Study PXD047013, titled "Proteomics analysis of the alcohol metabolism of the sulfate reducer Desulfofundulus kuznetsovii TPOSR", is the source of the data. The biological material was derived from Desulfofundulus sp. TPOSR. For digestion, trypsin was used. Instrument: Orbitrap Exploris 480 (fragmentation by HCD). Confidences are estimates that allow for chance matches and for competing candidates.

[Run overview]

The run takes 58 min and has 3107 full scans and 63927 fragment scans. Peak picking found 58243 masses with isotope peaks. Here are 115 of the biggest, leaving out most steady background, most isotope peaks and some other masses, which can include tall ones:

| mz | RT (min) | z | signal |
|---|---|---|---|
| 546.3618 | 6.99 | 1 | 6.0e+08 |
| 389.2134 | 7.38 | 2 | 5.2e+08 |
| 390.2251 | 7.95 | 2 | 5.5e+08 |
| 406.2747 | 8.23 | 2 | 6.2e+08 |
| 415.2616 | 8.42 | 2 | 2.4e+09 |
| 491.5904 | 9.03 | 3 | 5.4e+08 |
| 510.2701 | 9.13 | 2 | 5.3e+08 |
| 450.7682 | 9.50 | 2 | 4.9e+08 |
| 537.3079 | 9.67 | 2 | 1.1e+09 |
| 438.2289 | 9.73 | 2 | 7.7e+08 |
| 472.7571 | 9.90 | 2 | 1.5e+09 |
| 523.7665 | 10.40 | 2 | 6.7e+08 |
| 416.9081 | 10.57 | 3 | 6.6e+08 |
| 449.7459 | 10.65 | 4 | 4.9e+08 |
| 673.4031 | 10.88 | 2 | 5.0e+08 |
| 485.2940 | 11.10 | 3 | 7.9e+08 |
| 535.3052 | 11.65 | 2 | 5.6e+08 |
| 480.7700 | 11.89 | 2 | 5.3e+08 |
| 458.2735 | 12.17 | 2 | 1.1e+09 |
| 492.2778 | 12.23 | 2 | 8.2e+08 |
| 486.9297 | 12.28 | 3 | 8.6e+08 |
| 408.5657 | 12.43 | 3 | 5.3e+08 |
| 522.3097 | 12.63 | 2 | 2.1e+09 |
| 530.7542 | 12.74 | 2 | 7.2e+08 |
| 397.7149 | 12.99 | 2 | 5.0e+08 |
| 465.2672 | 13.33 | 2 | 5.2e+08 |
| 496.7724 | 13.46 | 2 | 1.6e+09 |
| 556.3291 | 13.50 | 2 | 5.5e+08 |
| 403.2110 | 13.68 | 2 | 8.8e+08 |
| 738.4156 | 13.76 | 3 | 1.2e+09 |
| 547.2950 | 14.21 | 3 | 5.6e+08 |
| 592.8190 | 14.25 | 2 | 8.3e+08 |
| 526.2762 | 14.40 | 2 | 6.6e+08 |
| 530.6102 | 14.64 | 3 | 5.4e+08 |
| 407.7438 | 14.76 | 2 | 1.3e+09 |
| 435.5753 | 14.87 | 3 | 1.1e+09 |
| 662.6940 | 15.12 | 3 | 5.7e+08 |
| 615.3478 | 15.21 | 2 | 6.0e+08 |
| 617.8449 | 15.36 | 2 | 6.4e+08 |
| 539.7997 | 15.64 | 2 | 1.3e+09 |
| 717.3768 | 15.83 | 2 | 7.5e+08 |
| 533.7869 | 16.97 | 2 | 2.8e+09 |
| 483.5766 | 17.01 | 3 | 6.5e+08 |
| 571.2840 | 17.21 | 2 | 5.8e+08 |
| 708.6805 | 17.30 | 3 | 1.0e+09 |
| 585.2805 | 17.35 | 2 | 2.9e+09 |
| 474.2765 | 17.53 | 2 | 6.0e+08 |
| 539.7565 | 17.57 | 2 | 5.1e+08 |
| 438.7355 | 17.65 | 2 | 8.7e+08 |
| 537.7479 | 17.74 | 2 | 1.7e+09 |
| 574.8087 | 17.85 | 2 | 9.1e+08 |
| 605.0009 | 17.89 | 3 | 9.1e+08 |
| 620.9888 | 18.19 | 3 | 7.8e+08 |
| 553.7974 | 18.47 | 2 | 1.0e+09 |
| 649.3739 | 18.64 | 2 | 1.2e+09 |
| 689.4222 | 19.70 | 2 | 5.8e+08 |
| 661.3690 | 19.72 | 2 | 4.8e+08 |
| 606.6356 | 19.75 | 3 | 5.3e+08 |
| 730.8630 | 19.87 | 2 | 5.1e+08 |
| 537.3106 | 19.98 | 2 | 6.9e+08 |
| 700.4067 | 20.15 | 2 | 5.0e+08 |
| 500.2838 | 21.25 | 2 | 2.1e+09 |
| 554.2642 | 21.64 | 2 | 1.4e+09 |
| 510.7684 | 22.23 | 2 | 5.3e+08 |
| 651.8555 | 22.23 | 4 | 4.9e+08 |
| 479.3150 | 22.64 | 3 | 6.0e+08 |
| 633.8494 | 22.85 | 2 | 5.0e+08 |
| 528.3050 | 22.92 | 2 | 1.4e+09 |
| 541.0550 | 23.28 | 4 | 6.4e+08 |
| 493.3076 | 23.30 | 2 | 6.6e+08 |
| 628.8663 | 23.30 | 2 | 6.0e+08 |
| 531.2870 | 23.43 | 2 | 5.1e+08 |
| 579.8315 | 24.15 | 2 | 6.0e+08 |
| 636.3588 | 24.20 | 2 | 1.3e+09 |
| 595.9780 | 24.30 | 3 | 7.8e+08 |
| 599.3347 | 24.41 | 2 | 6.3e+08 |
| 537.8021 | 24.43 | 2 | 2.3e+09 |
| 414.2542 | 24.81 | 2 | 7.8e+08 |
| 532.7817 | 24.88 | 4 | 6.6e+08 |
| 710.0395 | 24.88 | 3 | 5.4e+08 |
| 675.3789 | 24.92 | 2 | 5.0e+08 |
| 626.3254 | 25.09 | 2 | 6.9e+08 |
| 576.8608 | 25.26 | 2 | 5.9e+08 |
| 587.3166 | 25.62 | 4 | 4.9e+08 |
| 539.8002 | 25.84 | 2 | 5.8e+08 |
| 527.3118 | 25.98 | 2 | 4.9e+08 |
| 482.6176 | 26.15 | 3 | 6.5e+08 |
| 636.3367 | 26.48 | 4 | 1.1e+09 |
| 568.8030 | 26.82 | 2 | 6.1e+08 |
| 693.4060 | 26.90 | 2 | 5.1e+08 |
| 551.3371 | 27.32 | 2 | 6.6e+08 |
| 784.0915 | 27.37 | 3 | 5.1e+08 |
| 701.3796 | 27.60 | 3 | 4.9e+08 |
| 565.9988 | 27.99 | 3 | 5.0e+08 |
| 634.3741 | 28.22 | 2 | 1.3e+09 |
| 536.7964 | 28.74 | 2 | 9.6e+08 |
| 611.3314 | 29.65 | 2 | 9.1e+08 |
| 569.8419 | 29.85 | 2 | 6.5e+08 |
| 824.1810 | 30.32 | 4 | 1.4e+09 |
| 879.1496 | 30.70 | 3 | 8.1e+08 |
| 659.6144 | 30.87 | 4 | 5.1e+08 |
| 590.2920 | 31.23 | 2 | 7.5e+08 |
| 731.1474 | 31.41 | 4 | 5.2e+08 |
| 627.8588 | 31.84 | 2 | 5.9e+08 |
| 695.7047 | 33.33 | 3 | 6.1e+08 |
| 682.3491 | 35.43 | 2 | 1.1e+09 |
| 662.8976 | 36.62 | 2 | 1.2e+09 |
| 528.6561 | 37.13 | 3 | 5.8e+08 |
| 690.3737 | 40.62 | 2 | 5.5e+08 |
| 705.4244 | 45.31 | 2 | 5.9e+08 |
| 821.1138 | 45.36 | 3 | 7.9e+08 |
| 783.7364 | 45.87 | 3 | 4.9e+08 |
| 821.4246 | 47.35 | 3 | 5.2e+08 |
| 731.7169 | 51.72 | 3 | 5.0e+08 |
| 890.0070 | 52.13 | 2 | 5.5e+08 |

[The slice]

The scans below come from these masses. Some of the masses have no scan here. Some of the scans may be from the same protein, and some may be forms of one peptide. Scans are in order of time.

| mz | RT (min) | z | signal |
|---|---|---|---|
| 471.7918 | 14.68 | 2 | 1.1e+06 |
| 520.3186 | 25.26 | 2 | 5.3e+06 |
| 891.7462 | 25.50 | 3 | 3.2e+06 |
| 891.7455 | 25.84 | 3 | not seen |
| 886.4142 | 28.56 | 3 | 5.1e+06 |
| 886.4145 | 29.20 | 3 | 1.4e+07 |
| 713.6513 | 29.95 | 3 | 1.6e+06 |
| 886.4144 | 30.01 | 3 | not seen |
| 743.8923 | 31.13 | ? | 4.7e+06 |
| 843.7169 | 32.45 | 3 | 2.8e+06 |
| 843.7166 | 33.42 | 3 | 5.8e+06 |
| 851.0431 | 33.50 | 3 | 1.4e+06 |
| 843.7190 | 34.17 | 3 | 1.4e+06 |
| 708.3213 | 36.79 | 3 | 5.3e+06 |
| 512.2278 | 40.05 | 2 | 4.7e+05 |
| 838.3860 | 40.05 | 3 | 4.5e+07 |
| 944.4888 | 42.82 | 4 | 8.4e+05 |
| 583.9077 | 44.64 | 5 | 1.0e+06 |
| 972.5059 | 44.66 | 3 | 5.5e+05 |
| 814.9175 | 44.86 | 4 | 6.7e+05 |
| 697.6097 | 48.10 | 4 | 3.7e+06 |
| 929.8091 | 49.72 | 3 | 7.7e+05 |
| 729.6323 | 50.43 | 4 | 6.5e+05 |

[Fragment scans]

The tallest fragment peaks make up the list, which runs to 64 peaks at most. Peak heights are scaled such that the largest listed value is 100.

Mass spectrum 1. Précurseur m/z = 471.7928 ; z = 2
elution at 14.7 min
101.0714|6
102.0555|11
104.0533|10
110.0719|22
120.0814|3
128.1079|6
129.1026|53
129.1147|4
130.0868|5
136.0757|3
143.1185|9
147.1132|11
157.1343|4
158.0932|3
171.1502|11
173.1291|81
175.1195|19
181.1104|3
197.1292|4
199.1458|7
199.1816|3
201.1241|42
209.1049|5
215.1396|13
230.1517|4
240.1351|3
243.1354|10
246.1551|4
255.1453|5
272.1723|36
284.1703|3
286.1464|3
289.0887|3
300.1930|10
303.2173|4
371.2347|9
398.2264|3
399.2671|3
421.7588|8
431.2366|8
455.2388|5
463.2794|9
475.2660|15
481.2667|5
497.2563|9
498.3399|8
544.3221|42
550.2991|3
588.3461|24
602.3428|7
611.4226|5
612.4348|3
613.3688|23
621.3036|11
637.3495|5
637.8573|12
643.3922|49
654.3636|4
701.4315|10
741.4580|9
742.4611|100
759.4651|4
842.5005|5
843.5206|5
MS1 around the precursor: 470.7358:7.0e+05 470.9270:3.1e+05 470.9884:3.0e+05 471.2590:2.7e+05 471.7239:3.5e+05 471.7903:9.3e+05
Peaks accounted for:
y1 +R	175.1195
y3 +QQ	431.2366
y4 +I	544.3221
y5 +V	643.3922
y6 +V	742.4611
b2 +TV	201.1241
b3 +V	300.1930
y1-NH3	158.0932
a2	173.1291
prec-NH3 2+	463.2794
VV-CO internal	171.1502
VV internal	199.1458
imm. Q	101.0714
imm. R	129.1147
Shortlist:
1) TVVVIQQR - confident, 98%
Protein: 2-oxoglutarate ferredoxin oxidoreductase subunit alpha (SAMN02745219_02100, A0A1M6HUB1, Desulfofundulus thermosubterraneus)

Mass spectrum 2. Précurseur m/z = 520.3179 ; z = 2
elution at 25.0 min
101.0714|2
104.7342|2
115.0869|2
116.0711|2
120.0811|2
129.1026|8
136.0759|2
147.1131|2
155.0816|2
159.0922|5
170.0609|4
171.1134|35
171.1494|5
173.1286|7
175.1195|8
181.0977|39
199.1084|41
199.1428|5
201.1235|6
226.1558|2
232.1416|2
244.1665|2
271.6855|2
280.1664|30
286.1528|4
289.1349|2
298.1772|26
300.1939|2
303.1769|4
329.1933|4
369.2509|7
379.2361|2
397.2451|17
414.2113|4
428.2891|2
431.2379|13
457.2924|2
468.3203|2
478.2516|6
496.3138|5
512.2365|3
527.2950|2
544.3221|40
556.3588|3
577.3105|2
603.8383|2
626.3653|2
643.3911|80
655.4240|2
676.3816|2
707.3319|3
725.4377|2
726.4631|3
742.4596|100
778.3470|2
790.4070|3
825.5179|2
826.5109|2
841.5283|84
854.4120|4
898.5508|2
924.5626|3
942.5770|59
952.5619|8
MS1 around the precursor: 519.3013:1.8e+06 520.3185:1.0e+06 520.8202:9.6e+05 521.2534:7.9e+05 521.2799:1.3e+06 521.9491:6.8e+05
Relative to scan 1, this peptide measures about 97.05 Da heavier. Recurring here: scan 1's y1, y3, y4, y5 and y6. Shifted by that mass: that scan's b2 to 298.1772 (b3 here), b3 to 397.2451 (b4 here).
Peaks accounted for:
y1 +R	175.1195
y2 +Q	303.1769
y3 +Q	431.2379
y4 +I	544.3221
y5 +V	643.3911
y6 +V	742.4596
y7 +V	841.5283
y8 +T	942.5770
b2 +PT	199.1084
b3 +V	298.1772
b4 +V	397.2451
b5 +V	496.3138
y2-NH3	286.1528
y3-NH3	414.2113
y4-NH3	527.2950
y5-NH3	626.3653
y6-NH3	725.4377
y8-H2O	924.5626
b2-H2O	181.0977
b3-H2O	280.1664
b4-H2O	379.2361
a2	171.1134
a4	369.2509
a5	468.3203
VV-CO internal	171.1494
TV-CO internal	173.1286
VV internal	199.1428
TV internal	201.1235
TVV internal	300.1939
imm. Q	101.0714
Shortlist:
1) PTVVVIQQR - confident, 99%
Protein: 2-oxoglutarate ferredoxin oxidoreductase subunit alpha (SAMN02745219_02100, A0A1M6HUB1, Desulfofundulus thermosubterraneus)

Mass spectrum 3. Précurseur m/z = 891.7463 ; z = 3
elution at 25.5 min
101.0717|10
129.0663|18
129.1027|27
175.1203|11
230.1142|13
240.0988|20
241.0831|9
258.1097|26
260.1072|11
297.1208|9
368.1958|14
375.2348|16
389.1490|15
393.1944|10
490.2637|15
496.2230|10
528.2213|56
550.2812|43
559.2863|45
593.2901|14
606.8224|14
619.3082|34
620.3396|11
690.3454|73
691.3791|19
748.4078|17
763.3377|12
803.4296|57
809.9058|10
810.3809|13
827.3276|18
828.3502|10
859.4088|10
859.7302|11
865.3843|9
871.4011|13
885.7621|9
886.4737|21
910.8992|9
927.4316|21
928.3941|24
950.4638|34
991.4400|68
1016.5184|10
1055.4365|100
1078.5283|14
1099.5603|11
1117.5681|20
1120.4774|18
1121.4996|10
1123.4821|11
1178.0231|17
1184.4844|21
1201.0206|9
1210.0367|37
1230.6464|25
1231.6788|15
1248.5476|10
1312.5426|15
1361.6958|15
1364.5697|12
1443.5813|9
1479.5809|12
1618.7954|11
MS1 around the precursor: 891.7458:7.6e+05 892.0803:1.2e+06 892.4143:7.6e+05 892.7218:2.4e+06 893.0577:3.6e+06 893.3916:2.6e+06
Peaks accounted for:
y1 +R	175.1203
y3 +AM[+15.9949]	393.1944
y7	827.3276
y9 +PM	1055.4365
y9 2+	528.2213
y10 +E	1184.4844
y11 +Q	1312.5426
y12 +M	1443.5813
b6	620.3396
b7 +A	691.3791
b8 +G	748.4078
b11 +PGN	1016.5184
b12 +T	1117.5681
b12 2+	559.2863
b13 +L	1230.6464
b14 +M	1361.6958
b16 +QE	1618.7954
b16 2+	809.9058
y9-CH4SO	991.4400
y9-CH4SO 2+	496.2230
y10-CH4SO	1120.4774
y11-CH4SO	1248.5476
b12-H2O	1099.5603
b12-H2O 2+	550.2812
b13-H2O 2+	606.8224
TAG internal	230.1142
MQE internal	389.1490
imm. Q	101.0717
Shortlist:
1) KAFTATAGPGNTLMQEPMSM[+15.9949]AEAM[+15.9949]R - probable, 85%
2) KAFTATAGPGNTLMQEPM[+15.9949]SMAEAM[+15.9949]R - unlikely, 15%
The fragments leave the site open.
Protein: 2-oxoglutarate ferredoxin oxidoreductase subunit alpha (SAMN02745219_02100, A0A1M6HUB1, Desulfofundulus thermosubterraneus)

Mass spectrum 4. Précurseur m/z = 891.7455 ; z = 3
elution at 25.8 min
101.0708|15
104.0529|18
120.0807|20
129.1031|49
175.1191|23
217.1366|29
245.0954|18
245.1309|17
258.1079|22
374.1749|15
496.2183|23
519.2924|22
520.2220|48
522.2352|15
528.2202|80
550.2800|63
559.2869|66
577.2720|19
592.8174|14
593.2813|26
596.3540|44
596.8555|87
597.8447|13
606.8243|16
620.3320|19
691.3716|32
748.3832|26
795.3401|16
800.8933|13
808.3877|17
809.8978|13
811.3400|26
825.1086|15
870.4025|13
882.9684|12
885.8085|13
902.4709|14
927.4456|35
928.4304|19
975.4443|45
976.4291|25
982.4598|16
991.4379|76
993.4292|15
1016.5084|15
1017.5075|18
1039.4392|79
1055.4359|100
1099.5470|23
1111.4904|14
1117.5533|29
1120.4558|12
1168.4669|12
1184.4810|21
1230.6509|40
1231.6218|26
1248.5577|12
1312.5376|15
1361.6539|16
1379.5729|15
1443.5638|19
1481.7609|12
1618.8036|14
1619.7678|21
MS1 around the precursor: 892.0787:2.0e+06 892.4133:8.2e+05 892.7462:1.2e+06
The same precursor as scan 3 and at about the same time. A modification may sit on another residue here, which would move the fragments between the two sites. The peaks in common include scan 3's b16, b16 2+, y1, y9, y9 2+, y10, y11 and y12.
Peaks accounted for:
y1 +R	175.1191
y4 +EAM[+15.9949]	522.2352
y5 +A	593.2813
y7 +SM	811.3400
y9 +PM[+15.9949]	1055.4359
y9 2+	528.2202
y10 +E	1184.4810
y11 +Q	1312.5376
y12 +M	1443.5638
b5	519.2924
b6 +T	620.3320
b7 +A	691.3716
b10 +GPG	902.4709
b11 +N	1016.5084
b12 +T	1117.5533
b12 2+	559.2869
b13 +L	1230.6509
b16 +MQE	1618.8036
b16 2+	809.8978
b19 2+ +PM[+15.9949]S	975.4443
y9-CH4SO	991.4379
y9-CH4SO 2+	496.2183
y12-CH4SO	1379.5729
b12-H2O	1099.5470
b12-H2O 2+	550.2800
b13-H2O 2+	606.8243
b16-H2O 2+	800.8933
LM-CO internal	217.1366
PM[+15.9949] internal	245.0954
LM internal	245.1309
QE internal	258.1079
imm. Q	101.0708
imm. M	104.0529
imm. F	120.0807
b11 13C	1017.5075
Shortlist:
1) KAFTATAGPGNTLMQEPM[+15.9949]SMAEAM[+15.9949]R - probable, 85%
2) KAFTATAGPGNTLMQEPM[+15.9949]SM[+15.9949]AEAMR - unlikely, 10%
The fragments leave the site open.
Protein: 2-oxoglutarate ferredoxin oxidoreductase subunit alpha (SAMN02745219_02100, A0A1M6HUB1, Desulfofundulus thermosubterraneus)

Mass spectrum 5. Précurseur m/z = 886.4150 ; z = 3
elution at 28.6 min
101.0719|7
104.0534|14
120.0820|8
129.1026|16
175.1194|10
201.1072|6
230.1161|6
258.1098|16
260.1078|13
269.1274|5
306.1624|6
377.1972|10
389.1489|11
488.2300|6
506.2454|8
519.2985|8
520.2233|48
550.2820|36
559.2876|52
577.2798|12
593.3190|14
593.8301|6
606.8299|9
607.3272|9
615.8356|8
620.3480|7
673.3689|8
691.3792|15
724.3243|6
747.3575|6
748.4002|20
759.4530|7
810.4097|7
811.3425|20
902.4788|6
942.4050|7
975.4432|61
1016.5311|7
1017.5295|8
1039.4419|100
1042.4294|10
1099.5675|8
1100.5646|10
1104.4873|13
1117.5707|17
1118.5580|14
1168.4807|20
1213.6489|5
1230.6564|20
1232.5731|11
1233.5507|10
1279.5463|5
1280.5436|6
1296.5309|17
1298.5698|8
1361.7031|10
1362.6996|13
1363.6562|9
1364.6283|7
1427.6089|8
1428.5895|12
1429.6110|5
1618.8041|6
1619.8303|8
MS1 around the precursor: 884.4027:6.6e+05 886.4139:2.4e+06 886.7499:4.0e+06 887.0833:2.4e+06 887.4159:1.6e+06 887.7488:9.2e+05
Relative to scan 4, this peptide measures about 15.99 Da lighter. The peaks in common include scan 4's b10, b11, b12, b12 2+, b13, b16, y1 and y7. Moved by the same mass, divided by the ion's charge: that scan's y4 to 506.2454, y5 to 577.2798, y9 to 1039.4419, y9 2+ to 520.2233, y10 to 1168.4807.
Peaks accounted for:
y1 +R	175.1194
y2 +M	306.1624
y3 +A	377.1972
y4 +E	506.2454
y5 +A	577.2798
y6 +M[+15.9949]	724.3243
y7 +S	811.3425
y8 +M	942.4050
y9 +P	1039.4419
y9 2+	520.2233
y10 +E	1168.4807
y11 +Q	1296.5309
y12 +M	1427.6089
b5	519.2985
b6 +T	620.3480
b7 +A	691.3792
b8 +G	748.4002
b10 +PG	902.4788
b11 +N	1016.5311
b12 +T	1117.5707
b12 2+	559.2876
b13 +L	1230.6564
b13 2+	615.8356
b14 +M	1361.7031
b16 +QE	1618.8041
y4-H2O	488.2300
y9-CH4SO	975.4432
y10-CH4SO	1104.4873
b7-H2O	673.3689
b12-H2O	1099.5675
b12-NH3	1100.5646
b12-H2O 2+	550.2820
b13-NH3	1213.6489
b13-H2O 2+	606.8299
b13-NH3 2+	607.3272
b24-NH3 2+	1233.5507
TAG internal	230.1161
QE internal	258.1098
MQ internal	260.1078
PGN internal	269.1274
MQE internal	389.1489
imm. Q	101.0719
imm. M	104.0534
imm. F	120.0820
b11 13C	1017.5295
b14 13C	1362.6996
Shortlist:
1) KAFTATAGPGNTLMQEPMSM[+15.9949]AEAMR - confident, 98%
Protein: 2-oxoglutarate ferredoxin oxidoreductase subunit alpha (SAMN02745219_02100, A0A1M6HUB1, Desulfofundulus thermosubterraneus)

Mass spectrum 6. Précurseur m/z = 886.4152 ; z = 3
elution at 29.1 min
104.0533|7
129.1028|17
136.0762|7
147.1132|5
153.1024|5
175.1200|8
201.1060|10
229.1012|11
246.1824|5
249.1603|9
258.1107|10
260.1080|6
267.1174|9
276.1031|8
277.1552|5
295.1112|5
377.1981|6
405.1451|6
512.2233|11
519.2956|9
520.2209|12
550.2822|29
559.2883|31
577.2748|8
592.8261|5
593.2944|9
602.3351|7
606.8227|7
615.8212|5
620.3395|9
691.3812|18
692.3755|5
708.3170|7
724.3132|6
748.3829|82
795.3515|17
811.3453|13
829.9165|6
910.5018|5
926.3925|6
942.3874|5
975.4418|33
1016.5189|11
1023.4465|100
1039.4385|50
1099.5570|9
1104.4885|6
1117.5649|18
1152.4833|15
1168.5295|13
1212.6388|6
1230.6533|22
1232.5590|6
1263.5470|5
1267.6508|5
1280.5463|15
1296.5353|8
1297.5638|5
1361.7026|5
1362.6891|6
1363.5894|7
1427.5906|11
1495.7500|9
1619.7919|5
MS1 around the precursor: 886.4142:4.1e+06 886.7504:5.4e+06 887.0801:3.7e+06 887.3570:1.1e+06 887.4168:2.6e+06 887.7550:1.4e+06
Same precursor as scan 5. A modification may sit on another residue here, which would move the fragments between the two sites. Recurring here: that scan's b12, b12 2+, b13, b13 2+, y1, y3, y5 and y12.
Peaks accounted for:
y1 +R	175.1200
y3 +AM	377.1981
y5 +AE	577.2748
y6 +M	708.3170
y7 +S	795.3515
y8 +M	926.3925
y9 +P	1023.4465
y9 2+	512.2233
y10 +E	1152.4833
y11 +Q	1280.5463
y12 +M[+15.9949]	1427.5906
b5	519.2956
b6 +T	620.3395
b7 +A	691.3812
b11	1016.5189
b12 +T	1117.5649
b12 2+	559.2883
b13 +L	1230.6533
b13 2+	615.8212
y12-CH4SO	1363.5894
b6-H2O	602.3351
b12-H2O	1099.5570
b12-H2O 2+	550.2822
b13-H2O	1212.6388
b13-H2O 2+	606.8227
PM-CO internal	201.1060
PM internal	229.1012
QE internal	258.1107
M[+15.9949]Q internal	276.1031
M[+15.9949]QE internal	405.1451
imm. M	104.0533
Shortlist:
1) KAFTATAGPGNTLM[+15.9949]QEPMSMAEAMR - probable, 85%
2) KAFTATAGPGNTLMQEPMSM[+15.9949]AEAMR - unlikely, 5%
3) KAFTATAGPGNTLMQEPM[+15.9949]SMAEAMR - unlikely, 5%
The fragments leave the site open.
Protein: 2-oxoglutarate ferredoxin oxidoreductase subunit alpha (SAMN02745219_02100, A0A1M6HUB1, Desulfofundulus thermosubterraneus)

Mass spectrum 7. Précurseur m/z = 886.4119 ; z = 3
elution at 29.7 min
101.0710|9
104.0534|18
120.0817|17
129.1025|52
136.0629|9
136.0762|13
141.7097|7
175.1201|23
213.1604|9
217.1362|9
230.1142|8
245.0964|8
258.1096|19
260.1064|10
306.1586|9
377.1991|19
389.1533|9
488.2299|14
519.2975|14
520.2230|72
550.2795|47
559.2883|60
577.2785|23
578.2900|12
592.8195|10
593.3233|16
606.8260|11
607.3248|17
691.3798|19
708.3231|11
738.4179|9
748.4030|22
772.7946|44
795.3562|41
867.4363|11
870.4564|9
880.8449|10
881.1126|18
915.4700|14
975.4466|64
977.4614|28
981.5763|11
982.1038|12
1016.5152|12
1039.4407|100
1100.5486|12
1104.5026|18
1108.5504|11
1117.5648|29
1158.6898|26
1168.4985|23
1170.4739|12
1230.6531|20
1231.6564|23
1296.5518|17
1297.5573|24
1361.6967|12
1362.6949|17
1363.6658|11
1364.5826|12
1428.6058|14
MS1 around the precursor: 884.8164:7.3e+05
Same precursor as scan 5. A modification may sit on another residue here, which would move the fragments between the two sites. Recurring here: that scan's y1, y2, y3, y5, y9, y9 2+, y10 and y11.
Peaks accounted for:
y1 +R	175.1201
y2 +M	306.1586
y3 +A	377.1991
y5 +AE	577.2785
y6 +M	708.3231
y7 +S	795.3562
y9 +PM[+15.9949]	1039.4407
y9 2+	520.2230
y10 +E	1168.4985
y11 +Q	1296.5518
b5	519.2975
b7 +TA	691.3798
b8 +G	748.4030
b11 +PGN	1016.5152
b12 +T	1117.5648
b12 2+	559.2883
b13 +L	1230.6531
b14 +M	1361.6967
b19 2+	975.4466
y4-H2O	488.2299
b12-NH3	1100.5486
b12-H2O 2+	550.2795
b13-H2O 2+	606.8260
b13-NH3 2+	607.3248
TAG internal	230.1142
PM[+15.9949] internal	245.0964
QE internal	258.1096
MQ internal	260.1064
MQE internal	389.1533
imm. Q	101.0710
imm. M	104.0534
imm. F	120.0817
b13 13C	1231.6564
y11 13C	1297.5573
b14 13C	1362.6949
Shortlist:
1) KAFTATAGPGNTLMQEPM[+15.9949]SMAEAMR - confident, 99%
Protein: 2-oxoglutarate ferredoxin oxidoreductase subunit alpha (SAMN02745219_02100, A0A1M6HUB1, Desulfofundulus thermosubterraneus)

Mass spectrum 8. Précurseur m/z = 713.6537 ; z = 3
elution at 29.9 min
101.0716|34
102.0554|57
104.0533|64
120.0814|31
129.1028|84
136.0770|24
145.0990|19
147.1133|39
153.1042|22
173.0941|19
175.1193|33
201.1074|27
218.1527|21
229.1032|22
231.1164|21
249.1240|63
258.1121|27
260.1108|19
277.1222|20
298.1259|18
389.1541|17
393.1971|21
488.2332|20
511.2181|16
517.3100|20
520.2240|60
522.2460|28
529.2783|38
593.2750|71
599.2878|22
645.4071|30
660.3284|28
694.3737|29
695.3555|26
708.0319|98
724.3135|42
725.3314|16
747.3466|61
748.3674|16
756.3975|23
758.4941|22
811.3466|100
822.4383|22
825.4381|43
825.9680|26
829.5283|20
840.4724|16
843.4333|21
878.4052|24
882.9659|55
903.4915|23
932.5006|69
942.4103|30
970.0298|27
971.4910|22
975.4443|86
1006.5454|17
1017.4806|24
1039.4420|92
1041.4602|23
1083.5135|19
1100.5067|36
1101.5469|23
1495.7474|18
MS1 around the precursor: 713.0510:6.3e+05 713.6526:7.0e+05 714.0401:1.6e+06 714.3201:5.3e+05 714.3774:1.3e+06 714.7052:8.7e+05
Against scan 7, this peptide measures about 518.27 Da lighter. The peaks in common include scan 7's y1, y9 and y9 2+. Shifted by that mass: scan 7's b12 to 599.2878 (b7 here).
Peaks accounted for:
y1 +R	175.1193
y3 +AM[+15.9949]	393.1971
y5 +AE	593.2750
y6 +M	724.3135
y7 +S	811.3466
y9 +PM	1039.4420
y9 2+	520.2240
b2 +TA	173.0941
b7	599.2878
b11	1100.5067
y5-CH4SO	529.2783
y7-CH4SO	747.3466
y9-CH4SO	975.4443
y9-H2O 2+	511.2181
a2	145.0990
imm. Q	101.0716
imm. E	102.0554
imm. M	104.0533
Shortlist:
1) TAGPGNTLMQEPMSMAEAM[+15.9949]R - probable, 90%
Protein: 2-oxoglutarate ferredoxin oxidoreductase subunit alpha (SAMN02745219_02100, A0A1M6HUB1, Desulfofundulus thermosubterraneus)

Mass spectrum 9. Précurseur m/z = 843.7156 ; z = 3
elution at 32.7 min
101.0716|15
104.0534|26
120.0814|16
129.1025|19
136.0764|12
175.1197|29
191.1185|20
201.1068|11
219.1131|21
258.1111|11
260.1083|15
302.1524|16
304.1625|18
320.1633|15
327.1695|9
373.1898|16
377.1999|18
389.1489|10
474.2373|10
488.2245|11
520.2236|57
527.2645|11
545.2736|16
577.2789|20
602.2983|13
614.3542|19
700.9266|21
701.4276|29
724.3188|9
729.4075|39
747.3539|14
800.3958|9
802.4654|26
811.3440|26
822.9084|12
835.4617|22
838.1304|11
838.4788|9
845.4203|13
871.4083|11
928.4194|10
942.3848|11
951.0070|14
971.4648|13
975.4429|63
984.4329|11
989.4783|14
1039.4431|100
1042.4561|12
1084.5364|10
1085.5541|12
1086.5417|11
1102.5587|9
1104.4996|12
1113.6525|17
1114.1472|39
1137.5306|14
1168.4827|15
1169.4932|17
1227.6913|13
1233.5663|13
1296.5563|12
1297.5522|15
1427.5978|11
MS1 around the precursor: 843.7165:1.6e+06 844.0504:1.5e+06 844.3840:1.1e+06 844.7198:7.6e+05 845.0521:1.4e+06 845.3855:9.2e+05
Relative to scan 7, the neutral mass is about 128.09 Da lighter. Shared peaks include scan 7's y1, y3, y5, y9, y9 2+, y10 and y11. Moved by the same mass: that scan's b12 to 989.4783 (b11 here), b13 to 1102.5587 (b12 here).
Peaks accounted for:
y1 +R	175.1197
y3 +AM	377.1999
y5 +AE	577.2789
y6 +M[+15.9949]	724.3188
y7 +S	811.3440
y8 +M	942.3848
y9 +P	1039.4431
y9 2+	520.2236
y10 +E	1168.4827
y11 +Q	1296.5563
y12 +M	1427.5978
b2 +AF	219.1131
b3 +T	320.1633
b11	989.4783
b12 +L	1102.5587
y4-H2O	488.2245
y7-CH4SO	747.3539
y9-CH4SO	975.4429
b2-H2O	201.1068
b3-H2O	302.1524
b4-H2O	373.1898
b5-H2O	474.2373
b6-H2O	545.2736
b7-H2O	602.2983
b10-NH3	871.4083
b11-H2O	971.4648
b12-H2O	1084.5364
a2	191.1185
QE internal	258.1111
MQ internal	260.1083
TAGP internal	327.1695
MQE internal	389.1489
imm. Q	101.0716
imm. M	104.0534
imm. F	120.0814
y10 13C	1169.4932
y11 13C	1297.5522
Shortlist:
1) AFTATAGPGNTLMQEPMSM[+15.9949]AEAMR - confident, 99%
Protein: 2-oxoglutarate ferredoxin oxidoreductase subunit alpha (SAMN02745219_02100, A0A1M6HUB1, Desulfofundulus thermosubterraneus)

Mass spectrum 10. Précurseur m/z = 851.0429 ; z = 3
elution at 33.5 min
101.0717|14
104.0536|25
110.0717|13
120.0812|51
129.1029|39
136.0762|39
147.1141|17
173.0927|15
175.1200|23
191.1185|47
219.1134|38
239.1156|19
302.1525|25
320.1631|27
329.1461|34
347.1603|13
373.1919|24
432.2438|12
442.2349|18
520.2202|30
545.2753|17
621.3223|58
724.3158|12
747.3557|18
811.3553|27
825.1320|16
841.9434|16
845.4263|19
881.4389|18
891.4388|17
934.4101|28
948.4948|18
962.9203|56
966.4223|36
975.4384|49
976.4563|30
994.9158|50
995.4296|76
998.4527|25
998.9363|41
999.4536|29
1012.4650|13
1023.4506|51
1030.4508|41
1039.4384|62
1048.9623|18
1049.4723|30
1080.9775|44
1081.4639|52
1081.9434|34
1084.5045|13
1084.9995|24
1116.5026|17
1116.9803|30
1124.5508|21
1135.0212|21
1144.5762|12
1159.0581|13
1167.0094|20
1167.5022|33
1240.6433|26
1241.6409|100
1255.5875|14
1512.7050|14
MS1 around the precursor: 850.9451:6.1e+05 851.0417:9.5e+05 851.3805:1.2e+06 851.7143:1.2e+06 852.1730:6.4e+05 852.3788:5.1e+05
Peaks accounted for: no assignments
Shortlist: no peptide assigned

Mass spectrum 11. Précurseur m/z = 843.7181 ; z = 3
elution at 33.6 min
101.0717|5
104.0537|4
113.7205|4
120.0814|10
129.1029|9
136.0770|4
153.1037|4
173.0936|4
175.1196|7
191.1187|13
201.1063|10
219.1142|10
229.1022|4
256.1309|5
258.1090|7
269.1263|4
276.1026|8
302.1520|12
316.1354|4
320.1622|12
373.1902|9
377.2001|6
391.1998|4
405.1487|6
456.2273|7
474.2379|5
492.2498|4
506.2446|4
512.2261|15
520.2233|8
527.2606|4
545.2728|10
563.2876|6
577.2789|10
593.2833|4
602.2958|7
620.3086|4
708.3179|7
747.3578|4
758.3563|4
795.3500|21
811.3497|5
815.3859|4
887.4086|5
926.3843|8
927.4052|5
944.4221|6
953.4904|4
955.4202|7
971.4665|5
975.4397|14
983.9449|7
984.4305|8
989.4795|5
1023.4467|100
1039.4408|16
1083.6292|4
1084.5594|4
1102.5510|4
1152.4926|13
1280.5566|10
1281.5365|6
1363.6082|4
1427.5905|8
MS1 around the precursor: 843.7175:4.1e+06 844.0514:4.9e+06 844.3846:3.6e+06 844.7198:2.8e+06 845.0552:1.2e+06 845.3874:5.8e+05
The same precursor as scan 9. A modification may sit on another residue here, which would move the fragments between the two sites. Recurring here: that scan's b2, b3, b11, b12, y1, y3, y5 and y12.
Peaks accounted for:
y1 +R	175.1196
y3 +AM	377.2001
y4 +E	506.2446
y5 +A	577.2789
y6 +M	708.3179
y7 +S	795.3500
y8 +M	926.3843
y9 +P	1023.4467
y9 2+	512.2261
y10 +E	1152.4926
y11 +Q	1280.5566
y12 +M[+15.9949]	1427.5905
y17 2+	955.4202
y18 2+ +G	983.9449
b2 +AF	219.1142
b3 +T	320.1622
b4 +A	391.1998
b5 +T	492.2498
b6 +A	563.2876
b7 +G	620.3086
b11	989.4795
b12 +L	1102.5510
y18-NH3 2+	975.4397
b2-H2O	201.1063
b3-H2O	302.1520
b4-H2O	373.1902
b5-H2O	474.2379
b6-H2O	545.2728
b7-H2O	602.2958
b11-H2O	971.4665
b12-H2O	1084.5594
a2	191.1187
TA internal	173.0936
PM internal	229.1022
QE internal	258.1090
PGN internal	269.1263
M[+15.9949]Q internal	276.1026
PMS internal	316.1354
M[+15.9949]QE internal	405.1487
imm. Q	101.0717
imm. M	104.0537
imm. F	120.0814
Shortlist:
1) AFTATAGPGNTLM[+15.9949]QEPMSMAEAMR - confident, 99%
Protein: 2-oxoglutarate ferredoxin oxidoreductase subunit alpha (SAMN02745219_02100, A0A1M6HUB1, Desulfofundulus thermosubterraneus)

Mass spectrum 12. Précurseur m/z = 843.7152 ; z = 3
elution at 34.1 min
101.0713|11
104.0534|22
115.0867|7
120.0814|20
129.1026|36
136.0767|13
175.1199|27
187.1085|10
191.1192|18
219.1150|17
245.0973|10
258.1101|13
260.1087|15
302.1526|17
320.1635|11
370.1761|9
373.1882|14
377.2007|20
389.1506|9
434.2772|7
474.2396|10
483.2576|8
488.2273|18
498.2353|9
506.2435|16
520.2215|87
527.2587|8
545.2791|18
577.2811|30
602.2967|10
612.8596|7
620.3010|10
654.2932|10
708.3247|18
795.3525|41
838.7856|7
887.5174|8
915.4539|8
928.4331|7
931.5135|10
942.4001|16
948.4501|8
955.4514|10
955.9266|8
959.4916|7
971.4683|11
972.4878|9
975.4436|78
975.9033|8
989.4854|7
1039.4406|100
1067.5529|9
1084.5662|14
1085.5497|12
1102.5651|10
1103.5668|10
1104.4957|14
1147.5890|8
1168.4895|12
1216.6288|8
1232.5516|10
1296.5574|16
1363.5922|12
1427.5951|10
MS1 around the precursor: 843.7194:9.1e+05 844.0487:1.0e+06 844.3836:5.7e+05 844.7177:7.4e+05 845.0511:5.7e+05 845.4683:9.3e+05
Same precursor as scan 9. A modification may sit on another residue here, which would move the fragments between the two sites. Shared peaks include scan 9's y3, y5, y8, y9, y9 2+, y10, y11 and y12.
Peaks accounted for:
y1 +R	175.1199
y3 +AM	377.2007
y4 +E	506.2435
y5 +A	577.2811
y6 +M	708.3247
y7 +S	795.3525
y8 +M[+15.9949]	942.4001
y9 +P	1039.4406
y9 2+	520.2215
y10 +E	1168.4895
y11 +Q	1296.5574
y12 +M	1427.5951
b2 +AF	219.1150
b3 +T	320.1635
b7	620.3010
b11	989.4854
b12 +L	1102.5651
y4-H2O	488.2273
y9-CH4SO	975.4436
y10-CH4SO	1104.4957
y11-CH4SO	1232.5516
y12-CH4SO	1363.5922
b3-H2O	302.1526
b4-H2O	373.1882
b5-H2O	474.2396
b6-H2O	545.2791
b7-H2O	602.2967
b11-H2O	971.4683
b12-H2O	1084.5662
b12-NH3	1085.5497
a2	191.1192
PM[+15.9949] internal	245.0973
QE internal	258.1101
MQ internal	260.1087
PGNT internal	370.1761
MQE internal	389.1506
PGNTL internal	483.2576
imm. Q	101.0713
imm. M	104.0534
imm. F	120.0814
b12 13C	1103.5668
Shortlist:
1) AFTATAGPGNTLMQEPM[+15.9949]SMAEAMR - confident, 99%
Protein: 2-oxoglutarate ferredoxin oxidoreductase subunit alpha (SAMN02745219_02100, A0A1M6HUB1, Desulfofundulus thermosubterraneus)

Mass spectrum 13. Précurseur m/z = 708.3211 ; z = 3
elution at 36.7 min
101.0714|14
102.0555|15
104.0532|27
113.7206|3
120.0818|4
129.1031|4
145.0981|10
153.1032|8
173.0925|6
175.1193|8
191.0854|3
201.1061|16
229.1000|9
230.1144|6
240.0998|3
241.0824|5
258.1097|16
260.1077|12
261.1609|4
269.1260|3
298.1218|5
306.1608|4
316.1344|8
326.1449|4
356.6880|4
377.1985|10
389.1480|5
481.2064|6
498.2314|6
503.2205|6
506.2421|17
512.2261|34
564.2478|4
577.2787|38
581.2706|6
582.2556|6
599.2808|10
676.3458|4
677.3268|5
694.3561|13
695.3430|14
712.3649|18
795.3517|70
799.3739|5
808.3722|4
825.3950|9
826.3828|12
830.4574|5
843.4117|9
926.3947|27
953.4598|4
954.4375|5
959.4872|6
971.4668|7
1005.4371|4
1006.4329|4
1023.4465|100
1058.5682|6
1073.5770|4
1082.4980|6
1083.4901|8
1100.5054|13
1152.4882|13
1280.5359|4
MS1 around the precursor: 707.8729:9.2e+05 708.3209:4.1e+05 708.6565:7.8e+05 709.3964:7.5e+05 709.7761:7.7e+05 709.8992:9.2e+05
Relative to scan 8, the neutral mass is about 16.00 Da lighter. The peaks in common include that scan's b2, b7, b11 and y1. Shifted by that mass, divided by the ion's charge: that scan's y3 to 377.1985, y5 to 577.2787, y7 to 795.3517, y9 to 1023.4465, y9 2+ to 512.2261.
Peaks accounted for:
y1 +R	175.1193
y2 +M	306.1608
y3 +A	377.1985
y4 +E	506.2421
y5 +A	577.2787
y7 +SM	795.3517
y8 +M	926.3947
y9 +P	1023.4465
y9 2+	512.2261
y10 +E	1152.4882
b2 +TA	173.0925
b3 +G	230.1144
b6 +PGN	498.2314
b7 +T	599.2808
b8 +L	712.3649
b9 +M	843.4117
b10 +Q	971.4668
b11 +E	1100.5054
y9-H2O	1005.4371
y9-H2O 2+	503.2205
b6-NH3	481.2064
b7-H2O	581.2706
b7-NH3	582.2556
b8-H2O	694.3561
b8-NH3	695.3430
b9-H2O	825.3950
b9-NH3	826.3828
b10-H2O	953.4598
b10-NH3	954.4375
b11-H2O	1082.4980
b11-NH3	1083.4901
a2	145.0981
PM-CO internal	201.1061
PM internal	229.1000
QE-H2O internal	240.0998
QE internal	258.1097
MQ internal	260.1077
PGN internal	269.1260
PMS-H2O internal	298.1218
PMS internal	316.1344
GPGN internal	326.1449
MQE internal	389.1480
imm. Q	101.0714
imm. E	102.0555
imm. M	104.0532
y9-H2O 13C	1006.4329
Shortlist:
1) TAGPGNTLMQEPMSMAEAMR - confident, 99%
Protein: 2-oxoglutarate ferredoxin oxidoreductase subunit alpha (SAMN02745219_02100, A0A1M6HUB1, Desulfofundulus thermosubterraneus)

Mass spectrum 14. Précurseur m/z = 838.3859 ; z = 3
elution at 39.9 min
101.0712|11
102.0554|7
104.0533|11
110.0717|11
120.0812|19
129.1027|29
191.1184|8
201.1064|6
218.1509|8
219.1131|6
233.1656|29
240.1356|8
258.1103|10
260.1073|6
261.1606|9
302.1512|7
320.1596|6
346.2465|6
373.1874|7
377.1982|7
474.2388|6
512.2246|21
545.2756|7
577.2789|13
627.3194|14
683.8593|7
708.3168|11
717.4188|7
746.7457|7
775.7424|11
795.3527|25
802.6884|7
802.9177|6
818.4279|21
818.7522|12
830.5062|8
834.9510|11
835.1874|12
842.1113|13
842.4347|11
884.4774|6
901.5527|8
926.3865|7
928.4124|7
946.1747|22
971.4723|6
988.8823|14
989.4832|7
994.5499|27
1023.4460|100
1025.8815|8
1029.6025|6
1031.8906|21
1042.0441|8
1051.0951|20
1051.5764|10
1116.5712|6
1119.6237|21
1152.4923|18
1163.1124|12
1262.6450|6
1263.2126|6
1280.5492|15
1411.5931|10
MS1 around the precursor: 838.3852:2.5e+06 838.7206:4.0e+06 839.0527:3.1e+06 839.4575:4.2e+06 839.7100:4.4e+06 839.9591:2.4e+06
Compared with scan 12, this peptide measures about 15.99 Da lighter. The peaks in common include scan 12's b2, b3, b11, y3, y5, y6 and y7. Moved by the same mass, divided by the ion's charge: scan 12's y9 to 1023.4460, y9 2+ to 512.2246, y10 to 1152.4923, y11 to 1280.5492, y12 to 1411.5931.
Peaks accounted for:
y3 +AMR	377.1982
y5 +AE	577.2789
y6 +M	708.3168
y7 +S	795.3527
y8 +M	926.3865
y9 +P	1023.4460
y9 2+	512.2246
y10 +E	1152.4923
y11 +Q	1280.5492
y12 +M	1411.5931
b2 +AF	219.1131
b3 +T	320.1596
b11	989.4832
b3-H2O	302.1512
b4-H2O	373.1874
b5-H2O	474.2388
b6-H2O	545.2756
b11-H2O	971.4723
a2	191.1184
imm. Q	101.0712
imm. E	102.0554
imm. M	104.0533
imm. F	120.0812
Shortlist:
1) AFTATAGPGNTLMQEPMSMAEAMR - confident, 99%
Protein: 2-oxoglutarate ferredoxin oxidoreductase subunit alpha (SAMN02745219_02100, A0A1M6HUB1, Desulfofundulus thermosubterraneus)
Probable second peptide in the scan: FIEKNGEGIQHIAFRVENLEQALEELKAK, 4+, precursor 839.21. Ions: y2 218.1509, b2 261.1606, y3 346.2465, y6 717.4188, y7 830.5062, y9 1029.6025, b10 1116.5712

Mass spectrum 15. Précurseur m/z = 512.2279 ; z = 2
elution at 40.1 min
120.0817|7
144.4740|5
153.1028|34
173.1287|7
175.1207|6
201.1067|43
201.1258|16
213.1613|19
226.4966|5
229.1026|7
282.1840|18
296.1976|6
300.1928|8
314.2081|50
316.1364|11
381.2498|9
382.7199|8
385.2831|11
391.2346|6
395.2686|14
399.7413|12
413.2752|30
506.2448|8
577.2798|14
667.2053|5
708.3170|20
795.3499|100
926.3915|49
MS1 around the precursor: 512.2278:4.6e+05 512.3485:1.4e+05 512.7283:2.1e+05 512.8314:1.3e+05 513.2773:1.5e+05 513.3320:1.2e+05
Against scan 13, this peptide measures about 1099.50 Da lighter. The peaks in common include that scan's y1, y4, y5, y7 and y8.
Peaks accounted for:
y1 +R	175.1207
y4 +EAM	506.2448
y5 +A	577.2798
y6 +M	708.3170
y7 +S	795.3499
y8 +M	926.3915
b2 +PM	229.1026
b3 +S	316.1364
a2	201.1067
Shortlist:
1) PMSMAEAMR - confident, 99%
Protein: 2-oxoglutarate ferredoxin oxidoreductase subunit alpha (SAMN02745219_02100, A0A1M6HUB1, Desulfofundulus thermosubterraneus)

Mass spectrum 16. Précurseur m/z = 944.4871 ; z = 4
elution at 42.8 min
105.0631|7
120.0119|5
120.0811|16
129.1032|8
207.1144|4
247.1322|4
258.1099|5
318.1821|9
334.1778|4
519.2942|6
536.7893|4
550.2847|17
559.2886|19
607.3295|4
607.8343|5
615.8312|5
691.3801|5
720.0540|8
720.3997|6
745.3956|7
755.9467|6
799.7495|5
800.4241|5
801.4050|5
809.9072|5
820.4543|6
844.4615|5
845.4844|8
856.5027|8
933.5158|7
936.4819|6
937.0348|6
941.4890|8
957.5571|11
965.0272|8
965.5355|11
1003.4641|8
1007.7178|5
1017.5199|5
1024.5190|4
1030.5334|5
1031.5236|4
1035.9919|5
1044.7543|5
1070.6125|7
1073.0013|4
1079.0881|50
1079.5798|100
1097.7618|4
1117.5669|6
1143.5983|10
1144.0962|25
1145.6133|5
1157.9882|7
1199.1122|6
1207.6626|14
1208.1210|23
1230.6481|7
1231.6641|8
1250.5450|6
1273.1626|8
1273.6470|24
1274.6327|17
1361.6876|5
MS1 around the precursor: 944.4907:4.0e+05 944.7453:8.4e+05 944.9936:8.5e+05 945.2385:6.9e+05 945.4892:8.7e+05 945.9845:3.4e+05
Relative to scan 3, this peptide measures about 1101.70 Da heavier. The peaks in common include that scan's b7, b12, b12 2+, b13, b14 and b16 2+. Shifted by that mass, divided by the ion's charge: scan 3's y9 2+ to 1079.0881 (y19 2+ here).
Peaks accounted for:
y13 2+	755.9467
y17 2+	965.0272
y18 2+ +M	1030.5334
y19 2+ +P	1079.0881
y20 2+ +E	1143.5983
y22 2+ +MQ	1273.1626
b5	519.2942
b7 +TA	691.3801
b12	1117.5669
b12 2+	559.2886
b13 +L	1230.6481
b13 2+	615.8312
b14 +M	1361.6876
b16 2+ +QE	809.9072
y21-NH3 2+	1199.1122
b12-H2O 2+	550.2847
imm. F	120.0811
y17 2+ 13C	965.5355
y20 2+ 13C	1144.0962
Shortlist:
1) KAFTATAGPGNTLMQEPMSMAEAMRLPTVVVIQQR - probable, 90%
Protein: 2-oxoglutarate ferredoxin oxidoreductase subunit alpha (SAMN02745219_02100, A0A1M6HUB1, Desulfofundulus thermosubterraneus)

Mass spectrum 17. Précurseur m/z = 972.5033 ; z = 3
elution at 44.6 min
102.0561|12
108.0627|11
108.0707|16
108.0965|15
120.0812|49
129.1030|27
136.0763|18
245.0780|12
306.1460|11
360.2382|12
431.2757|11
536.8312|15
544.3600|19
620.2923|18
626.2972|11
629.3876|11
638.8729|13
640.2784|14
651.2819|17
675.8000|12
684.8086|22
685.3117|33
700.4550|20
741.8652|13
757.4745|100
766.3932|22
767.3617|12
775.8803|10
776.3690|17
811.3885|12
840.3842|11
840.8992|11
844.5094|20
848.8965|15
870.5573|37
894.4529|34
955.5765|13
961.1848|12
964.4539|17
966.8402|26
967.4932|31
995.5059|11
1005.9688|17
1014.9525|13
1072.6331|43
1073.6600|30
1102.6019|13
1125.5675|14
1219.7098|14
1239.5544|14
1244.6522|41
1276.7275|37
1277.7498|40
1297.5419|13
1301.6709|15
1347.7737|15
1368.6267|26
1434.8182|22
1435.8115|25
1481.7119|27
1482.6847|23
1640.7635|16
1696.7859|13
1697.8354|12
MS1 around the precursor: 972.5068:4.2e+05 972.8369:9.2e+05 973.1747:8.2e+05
Peaks accounted for: no assignments
Shortlist: unassigned

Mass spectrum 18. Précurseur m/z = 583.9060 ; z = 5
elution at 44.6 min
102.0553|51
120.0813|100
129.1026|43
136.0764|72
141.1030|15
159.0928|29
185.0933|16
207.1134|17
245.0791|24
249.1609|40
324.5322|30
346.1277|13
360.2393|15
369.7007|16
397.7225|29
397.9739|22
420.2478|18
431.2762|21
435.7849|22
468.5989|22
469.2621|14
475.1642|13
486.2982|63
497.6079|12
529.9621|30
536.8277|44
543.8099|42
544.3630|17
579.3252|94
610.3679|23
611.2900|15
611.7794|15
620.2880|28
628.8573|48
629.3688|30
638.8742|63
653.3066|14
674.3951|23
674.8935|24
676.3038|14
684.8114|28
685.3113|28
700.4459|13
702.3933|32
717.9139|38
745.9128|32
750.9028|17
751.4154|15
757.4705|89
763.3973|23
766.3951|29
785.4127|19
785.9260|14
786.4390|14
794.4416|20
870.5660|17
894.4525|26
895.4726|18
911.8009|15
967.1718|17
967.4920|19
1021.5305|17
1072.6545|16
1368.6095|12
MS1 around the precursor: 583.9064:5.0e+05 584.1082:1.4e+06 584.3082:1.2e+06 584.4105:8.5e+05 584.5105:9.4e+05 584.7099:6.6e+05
Peaks accounted for: no assignments
Shortlist: no peptide assigned

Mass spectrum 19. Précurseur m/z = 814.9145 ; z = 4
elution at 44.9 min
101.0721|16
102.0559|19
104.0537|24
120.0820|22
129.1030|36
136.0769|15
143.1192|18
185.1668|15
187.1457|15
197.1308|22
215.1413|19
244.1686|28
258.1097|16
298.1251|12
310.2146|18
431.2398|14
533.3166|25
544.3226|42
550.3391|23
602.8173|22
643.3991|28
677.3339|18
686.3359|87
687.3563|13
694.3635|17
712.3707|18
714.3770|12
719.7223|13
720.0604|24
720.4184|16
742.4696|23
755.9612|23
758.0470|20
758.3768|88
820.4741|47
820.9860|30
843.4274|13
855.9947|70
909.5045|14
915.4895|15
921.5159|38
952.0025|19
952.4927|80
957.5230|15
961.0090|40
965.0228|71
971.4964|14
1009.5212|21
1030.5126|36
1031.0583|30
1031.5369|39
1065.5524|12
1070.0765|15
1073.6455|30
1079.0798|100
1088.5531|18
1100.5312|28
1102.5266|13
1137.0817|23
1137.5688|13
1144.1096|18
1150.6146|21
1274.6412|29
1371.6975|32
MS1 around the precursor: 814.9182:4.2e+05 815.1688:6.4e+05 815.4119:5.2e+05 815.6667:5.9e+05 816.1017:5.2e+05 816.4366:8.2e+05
Relative to scan 16, the neutral mass is about 518.29 Da lighter. Shared peaks include scan 16's y13 2+, y17 2+ and y19 2+. Shifted by that mass: scan 16's b13 to 712.3707 (b8 here).
Peaks accounted for:
y3 +QQR	431.2398
y4 +I	544.3226
y5 +V	643.3991
y6 +V	742.4696
y13 2+	755.9612
y14 2+ +E	820.4741
y15 2+ +A	855.9947
y16 2+ +M	921.5159
y17 2+ +S	965.0228
y18 3+ +M	687.3563
y19 2+ +P	1079.0798
y19 3+	719.7223
b8	712.3707
b11 +MQE	1100.5312
y19-H2O 2+	1070.0765
y24-NH3 2+	1371.6975
b8-H2O	694.3635
imm. Q	101.0721
imm. E	102.0559
imm. M	104.0537
y19 3+ 13C	720.0604
Shortlist:
1) TAGPGNTLMQEPMSMAEAMRLPTVVVIQQR - probable, 90%
Protein: 2-oxoglutarate ferredoxin oxidoreductase subunit alpha (SAMN02745219_02100, A0A1M6HUB1, Desulfofundulus thermosubterraneus)

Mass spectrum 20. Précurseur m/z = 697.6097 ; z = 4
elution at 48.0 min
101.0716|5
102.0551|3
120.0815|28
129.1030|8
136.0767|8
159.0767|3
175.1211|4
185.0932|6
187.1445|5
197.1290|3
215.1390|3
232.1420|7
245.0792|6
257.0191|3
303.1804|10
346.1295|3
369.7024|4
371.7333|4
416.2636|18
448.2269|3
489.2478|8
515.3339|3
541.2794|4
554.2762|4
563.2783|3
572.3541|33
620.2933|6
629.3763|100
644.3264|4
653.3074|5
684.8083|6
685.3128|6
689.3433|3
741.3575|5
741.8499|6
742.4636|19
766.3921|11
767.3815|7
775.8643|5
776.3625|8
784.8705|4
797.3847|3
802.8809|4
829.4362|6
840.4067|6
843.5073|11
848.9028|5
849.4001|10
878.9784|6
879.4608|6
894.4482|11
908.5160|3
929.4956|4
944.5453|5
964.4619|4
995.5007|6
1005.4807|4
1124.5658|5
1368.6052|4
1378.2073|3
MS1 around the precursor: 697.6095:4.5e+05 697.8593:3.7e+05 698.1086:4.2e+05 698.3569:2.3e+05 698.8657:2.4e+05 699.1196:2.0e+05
Peaks accounted for: no assignments
Shortlist: no confident match

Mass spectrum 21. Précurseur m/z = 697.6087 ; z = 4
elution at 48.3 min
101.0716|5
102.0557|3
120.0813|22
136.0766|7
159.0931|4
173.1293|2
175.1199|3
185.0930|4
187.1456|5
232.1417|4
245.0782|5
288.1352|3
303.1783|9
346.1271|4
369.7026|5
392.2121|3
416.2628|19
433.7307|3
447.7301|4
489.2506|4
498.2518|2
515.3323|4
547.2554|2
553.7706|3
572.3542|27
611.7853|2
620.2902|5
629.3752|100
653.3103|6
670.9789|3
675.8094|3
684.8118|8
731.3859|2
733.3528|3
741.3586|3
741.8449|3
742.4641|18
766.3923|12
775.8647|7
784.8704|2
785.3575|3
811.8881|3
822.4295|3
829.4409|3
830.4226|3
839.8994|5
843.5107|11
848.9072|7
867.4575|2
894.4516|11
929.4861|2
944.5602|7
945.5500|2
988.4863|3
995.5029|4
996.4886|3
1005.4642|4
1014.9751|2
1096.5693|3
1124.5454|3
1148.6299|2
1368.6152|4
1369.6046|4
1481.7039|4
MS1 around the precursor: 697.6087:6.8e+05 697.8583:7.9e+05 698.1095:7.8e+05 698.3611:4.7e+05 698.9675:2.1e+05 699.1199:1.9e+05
Peaks accounted for: no assignments
Shortlist: none found

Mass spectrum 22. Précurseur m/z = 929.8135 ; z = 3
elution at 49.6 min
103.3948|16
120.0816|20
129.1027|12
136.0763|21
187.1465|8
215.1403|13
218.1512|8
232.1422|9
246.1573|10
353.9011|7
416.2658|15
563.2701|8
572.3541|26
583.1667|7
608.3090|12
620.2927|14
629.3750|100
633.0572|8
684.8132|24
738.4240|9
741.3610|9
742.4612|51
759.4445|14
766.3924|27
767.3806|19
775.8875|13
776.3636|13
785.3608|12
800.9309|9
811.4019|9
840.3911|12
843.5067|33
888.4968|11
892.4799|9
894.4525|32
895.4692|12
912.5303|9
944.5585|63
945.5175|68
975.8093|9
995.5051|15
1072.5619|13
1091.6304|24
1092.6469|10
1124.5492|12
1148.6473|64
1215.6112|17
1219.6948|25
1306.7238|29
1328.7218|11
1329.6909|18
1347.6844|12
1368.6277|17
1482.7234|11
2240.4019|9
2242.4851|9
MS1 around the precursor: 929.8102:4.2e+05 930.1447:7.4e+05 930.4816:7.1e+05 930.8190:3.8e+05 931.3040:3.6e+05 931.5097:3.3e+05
Peaks accounted for: no assignments
Shortlist: unidentified

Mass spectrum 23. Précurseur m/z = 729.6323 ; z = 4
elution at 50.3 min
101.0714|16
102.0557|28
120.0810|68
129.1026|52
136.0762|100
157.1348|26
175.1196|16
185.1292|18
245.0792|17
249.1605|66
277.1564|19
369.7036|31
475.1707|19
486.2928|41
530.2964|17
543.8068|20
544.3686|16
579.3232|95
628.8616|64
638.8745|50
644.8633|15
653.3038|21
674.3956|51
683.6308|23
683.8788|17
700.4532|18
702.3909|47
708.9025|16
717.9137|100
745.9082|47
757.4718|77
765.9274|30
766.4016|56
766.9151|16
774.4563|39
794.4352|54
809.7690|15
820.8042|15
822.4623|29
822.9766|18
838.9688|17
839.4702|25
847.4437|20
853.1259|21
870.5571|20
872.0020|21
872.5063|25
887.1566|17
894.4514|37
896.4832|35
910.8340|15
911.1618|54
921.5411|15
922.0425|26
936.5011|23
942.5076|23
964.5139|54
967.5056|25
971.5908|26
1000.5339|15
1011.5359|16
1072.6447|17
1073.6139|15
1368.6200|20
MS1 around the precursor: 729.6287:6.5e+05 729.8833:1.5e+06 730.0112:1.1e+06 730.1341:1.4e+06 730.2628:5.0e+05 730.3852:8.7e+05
Peaks accounted for: no assignments
Shortlist: no confident match

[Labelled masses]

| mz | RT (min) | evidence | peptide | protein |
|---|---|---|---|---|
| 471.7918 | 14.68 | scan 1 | TVVVIQQR | 2-oxoglutarate ferredoxin oxidoreductase subunit alpha (A0A1M6HUB1) |
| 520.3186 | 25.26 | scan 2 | PTVVVIQQR | 2-oxoglutarate ferredoxin oxidoreductase subunit alpha (A0A1M6HUB1) |
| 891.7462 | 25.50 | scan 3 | KAFTATAGPGNTLMQEPMSM[+15.9949]AEAM[+15.9949]R (site uncertain) | 2-oxoglutarate ferredoxin oxidoreductase subunit alpha (A0A1M6HUB1) |
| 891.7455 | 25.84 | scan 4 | KAFTATAGPGNTLMQEPM[+15.9949]SMAEAM[+15.9949]R (site uncertain) | 2-oxoglutarate ferredoxin oxidoreductase subunit alpha (A0A1M6HUB1) |
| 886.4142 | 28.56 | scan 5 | KAFTATAGPGNTLMQEPMSM[+15.9949]AEAMR | 2-oxoglutarate ferredoxin oxidoreductase subunit alpha (A0A1M6HUB1) |
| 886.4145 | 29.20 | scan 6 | KAFTATAGPGNTLM[+15.9949]QEPMSMAEAMR (site uncertain) | 2-oxoglutarate ferredoxin oxidoreductase subunit alpha (A0A1M6HUB1) |
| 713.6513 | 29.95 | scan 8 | TAGPGNTLMQEPMSMAEAM[+15.9949]R | 2-oxoglutarate ferredoxin oxidoreductase subunit alpha (A0A1M6HUB1) |
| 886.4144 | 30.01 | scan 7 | KAFTATAGPGNTLMQEPM[+15.9949]SMAEAMR | 2-oxoglutarate ferredoxin oxidoreductase subunit alpha (A0A1M6HUB1) |
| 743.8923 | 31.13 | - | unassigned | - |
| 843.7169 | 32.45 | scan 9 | AFTATAGPGNTLMQEPMSM[+15.9949]AEAMR | 2-oxoglutarate ferredoxin oxidoreductase subunit alpha (A0A1M6HUB1) |
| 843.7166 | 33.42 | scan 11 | AFTATAGPGNTLM[+15.9949]QEPMSMAEAMR | 2-oxoglutarate ferredoxin oxidoreductase subunit alpha (A0A1M6HUB1) |
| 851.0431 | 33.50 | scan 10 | unassigned | - |
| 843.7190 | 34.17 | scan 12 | AFTATAGPGNTLMQEPM[+15.9949]SMAEAMR | 2-oxoglutarate ferredoxin oxidoreductase subunit alpha (A0A1M6HUB1) |
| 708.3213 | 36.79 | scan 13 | TAGPGNTLMQEPMSMAEAMR | 2-oxoglutarate ferredoxin oxidoreductase subunit alpha (A0A1M6HUB1) |
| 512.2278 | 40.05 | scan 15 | PMSMAEAMR | 2-oxoglutarate ferredoxin oxidoreductase subunit alpha (A0A1M6HUB1) |
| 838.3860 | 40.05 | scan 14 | AFTATAGPGNTLMQEPMSMAEAMR | 2-oxoglutarate ferredoxin oxidoreductase subunit alpha (A0A1M6HUB1) |
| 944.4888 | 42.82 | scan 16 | KAFTATAGPGNTLMQEPMSMAEAMRLPTVVVIQQR | 2-oxoglutarate ferredoxin oxidoreductase subunit alpha (A0A1M6HUB1) |
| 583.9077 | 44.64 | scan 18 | unassigned | - |
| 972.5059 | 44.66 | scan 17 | unassigned | - |
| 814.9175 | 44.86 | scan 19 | TAGPGNTLMQEPMSMAEAMRLPTVVVIQQR | 2-oxoglutarate ferredoxin oxidoreductase subunit alpha (A0A1M6HUB1) |
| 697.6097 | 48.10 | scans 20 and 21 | unassigned | - |
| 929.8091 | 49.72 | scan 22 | unassigned | - |
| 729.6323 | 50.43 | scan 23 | unassigned | - |

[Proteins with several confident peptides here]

- Scans 1, 2, 3, 4, 5, 6, 7, 8, 9, 11, 12, 13, 14, 15, 16 and 19: 8 peptides of 2-oxoglutarate ferredoxin oxidoreductase subunit alpha (SAMN02745219_02100, A0A1M6HUB1, Desulfofundulus thermosubterraneus). These scans cover residues 80-114 of its 362 residues.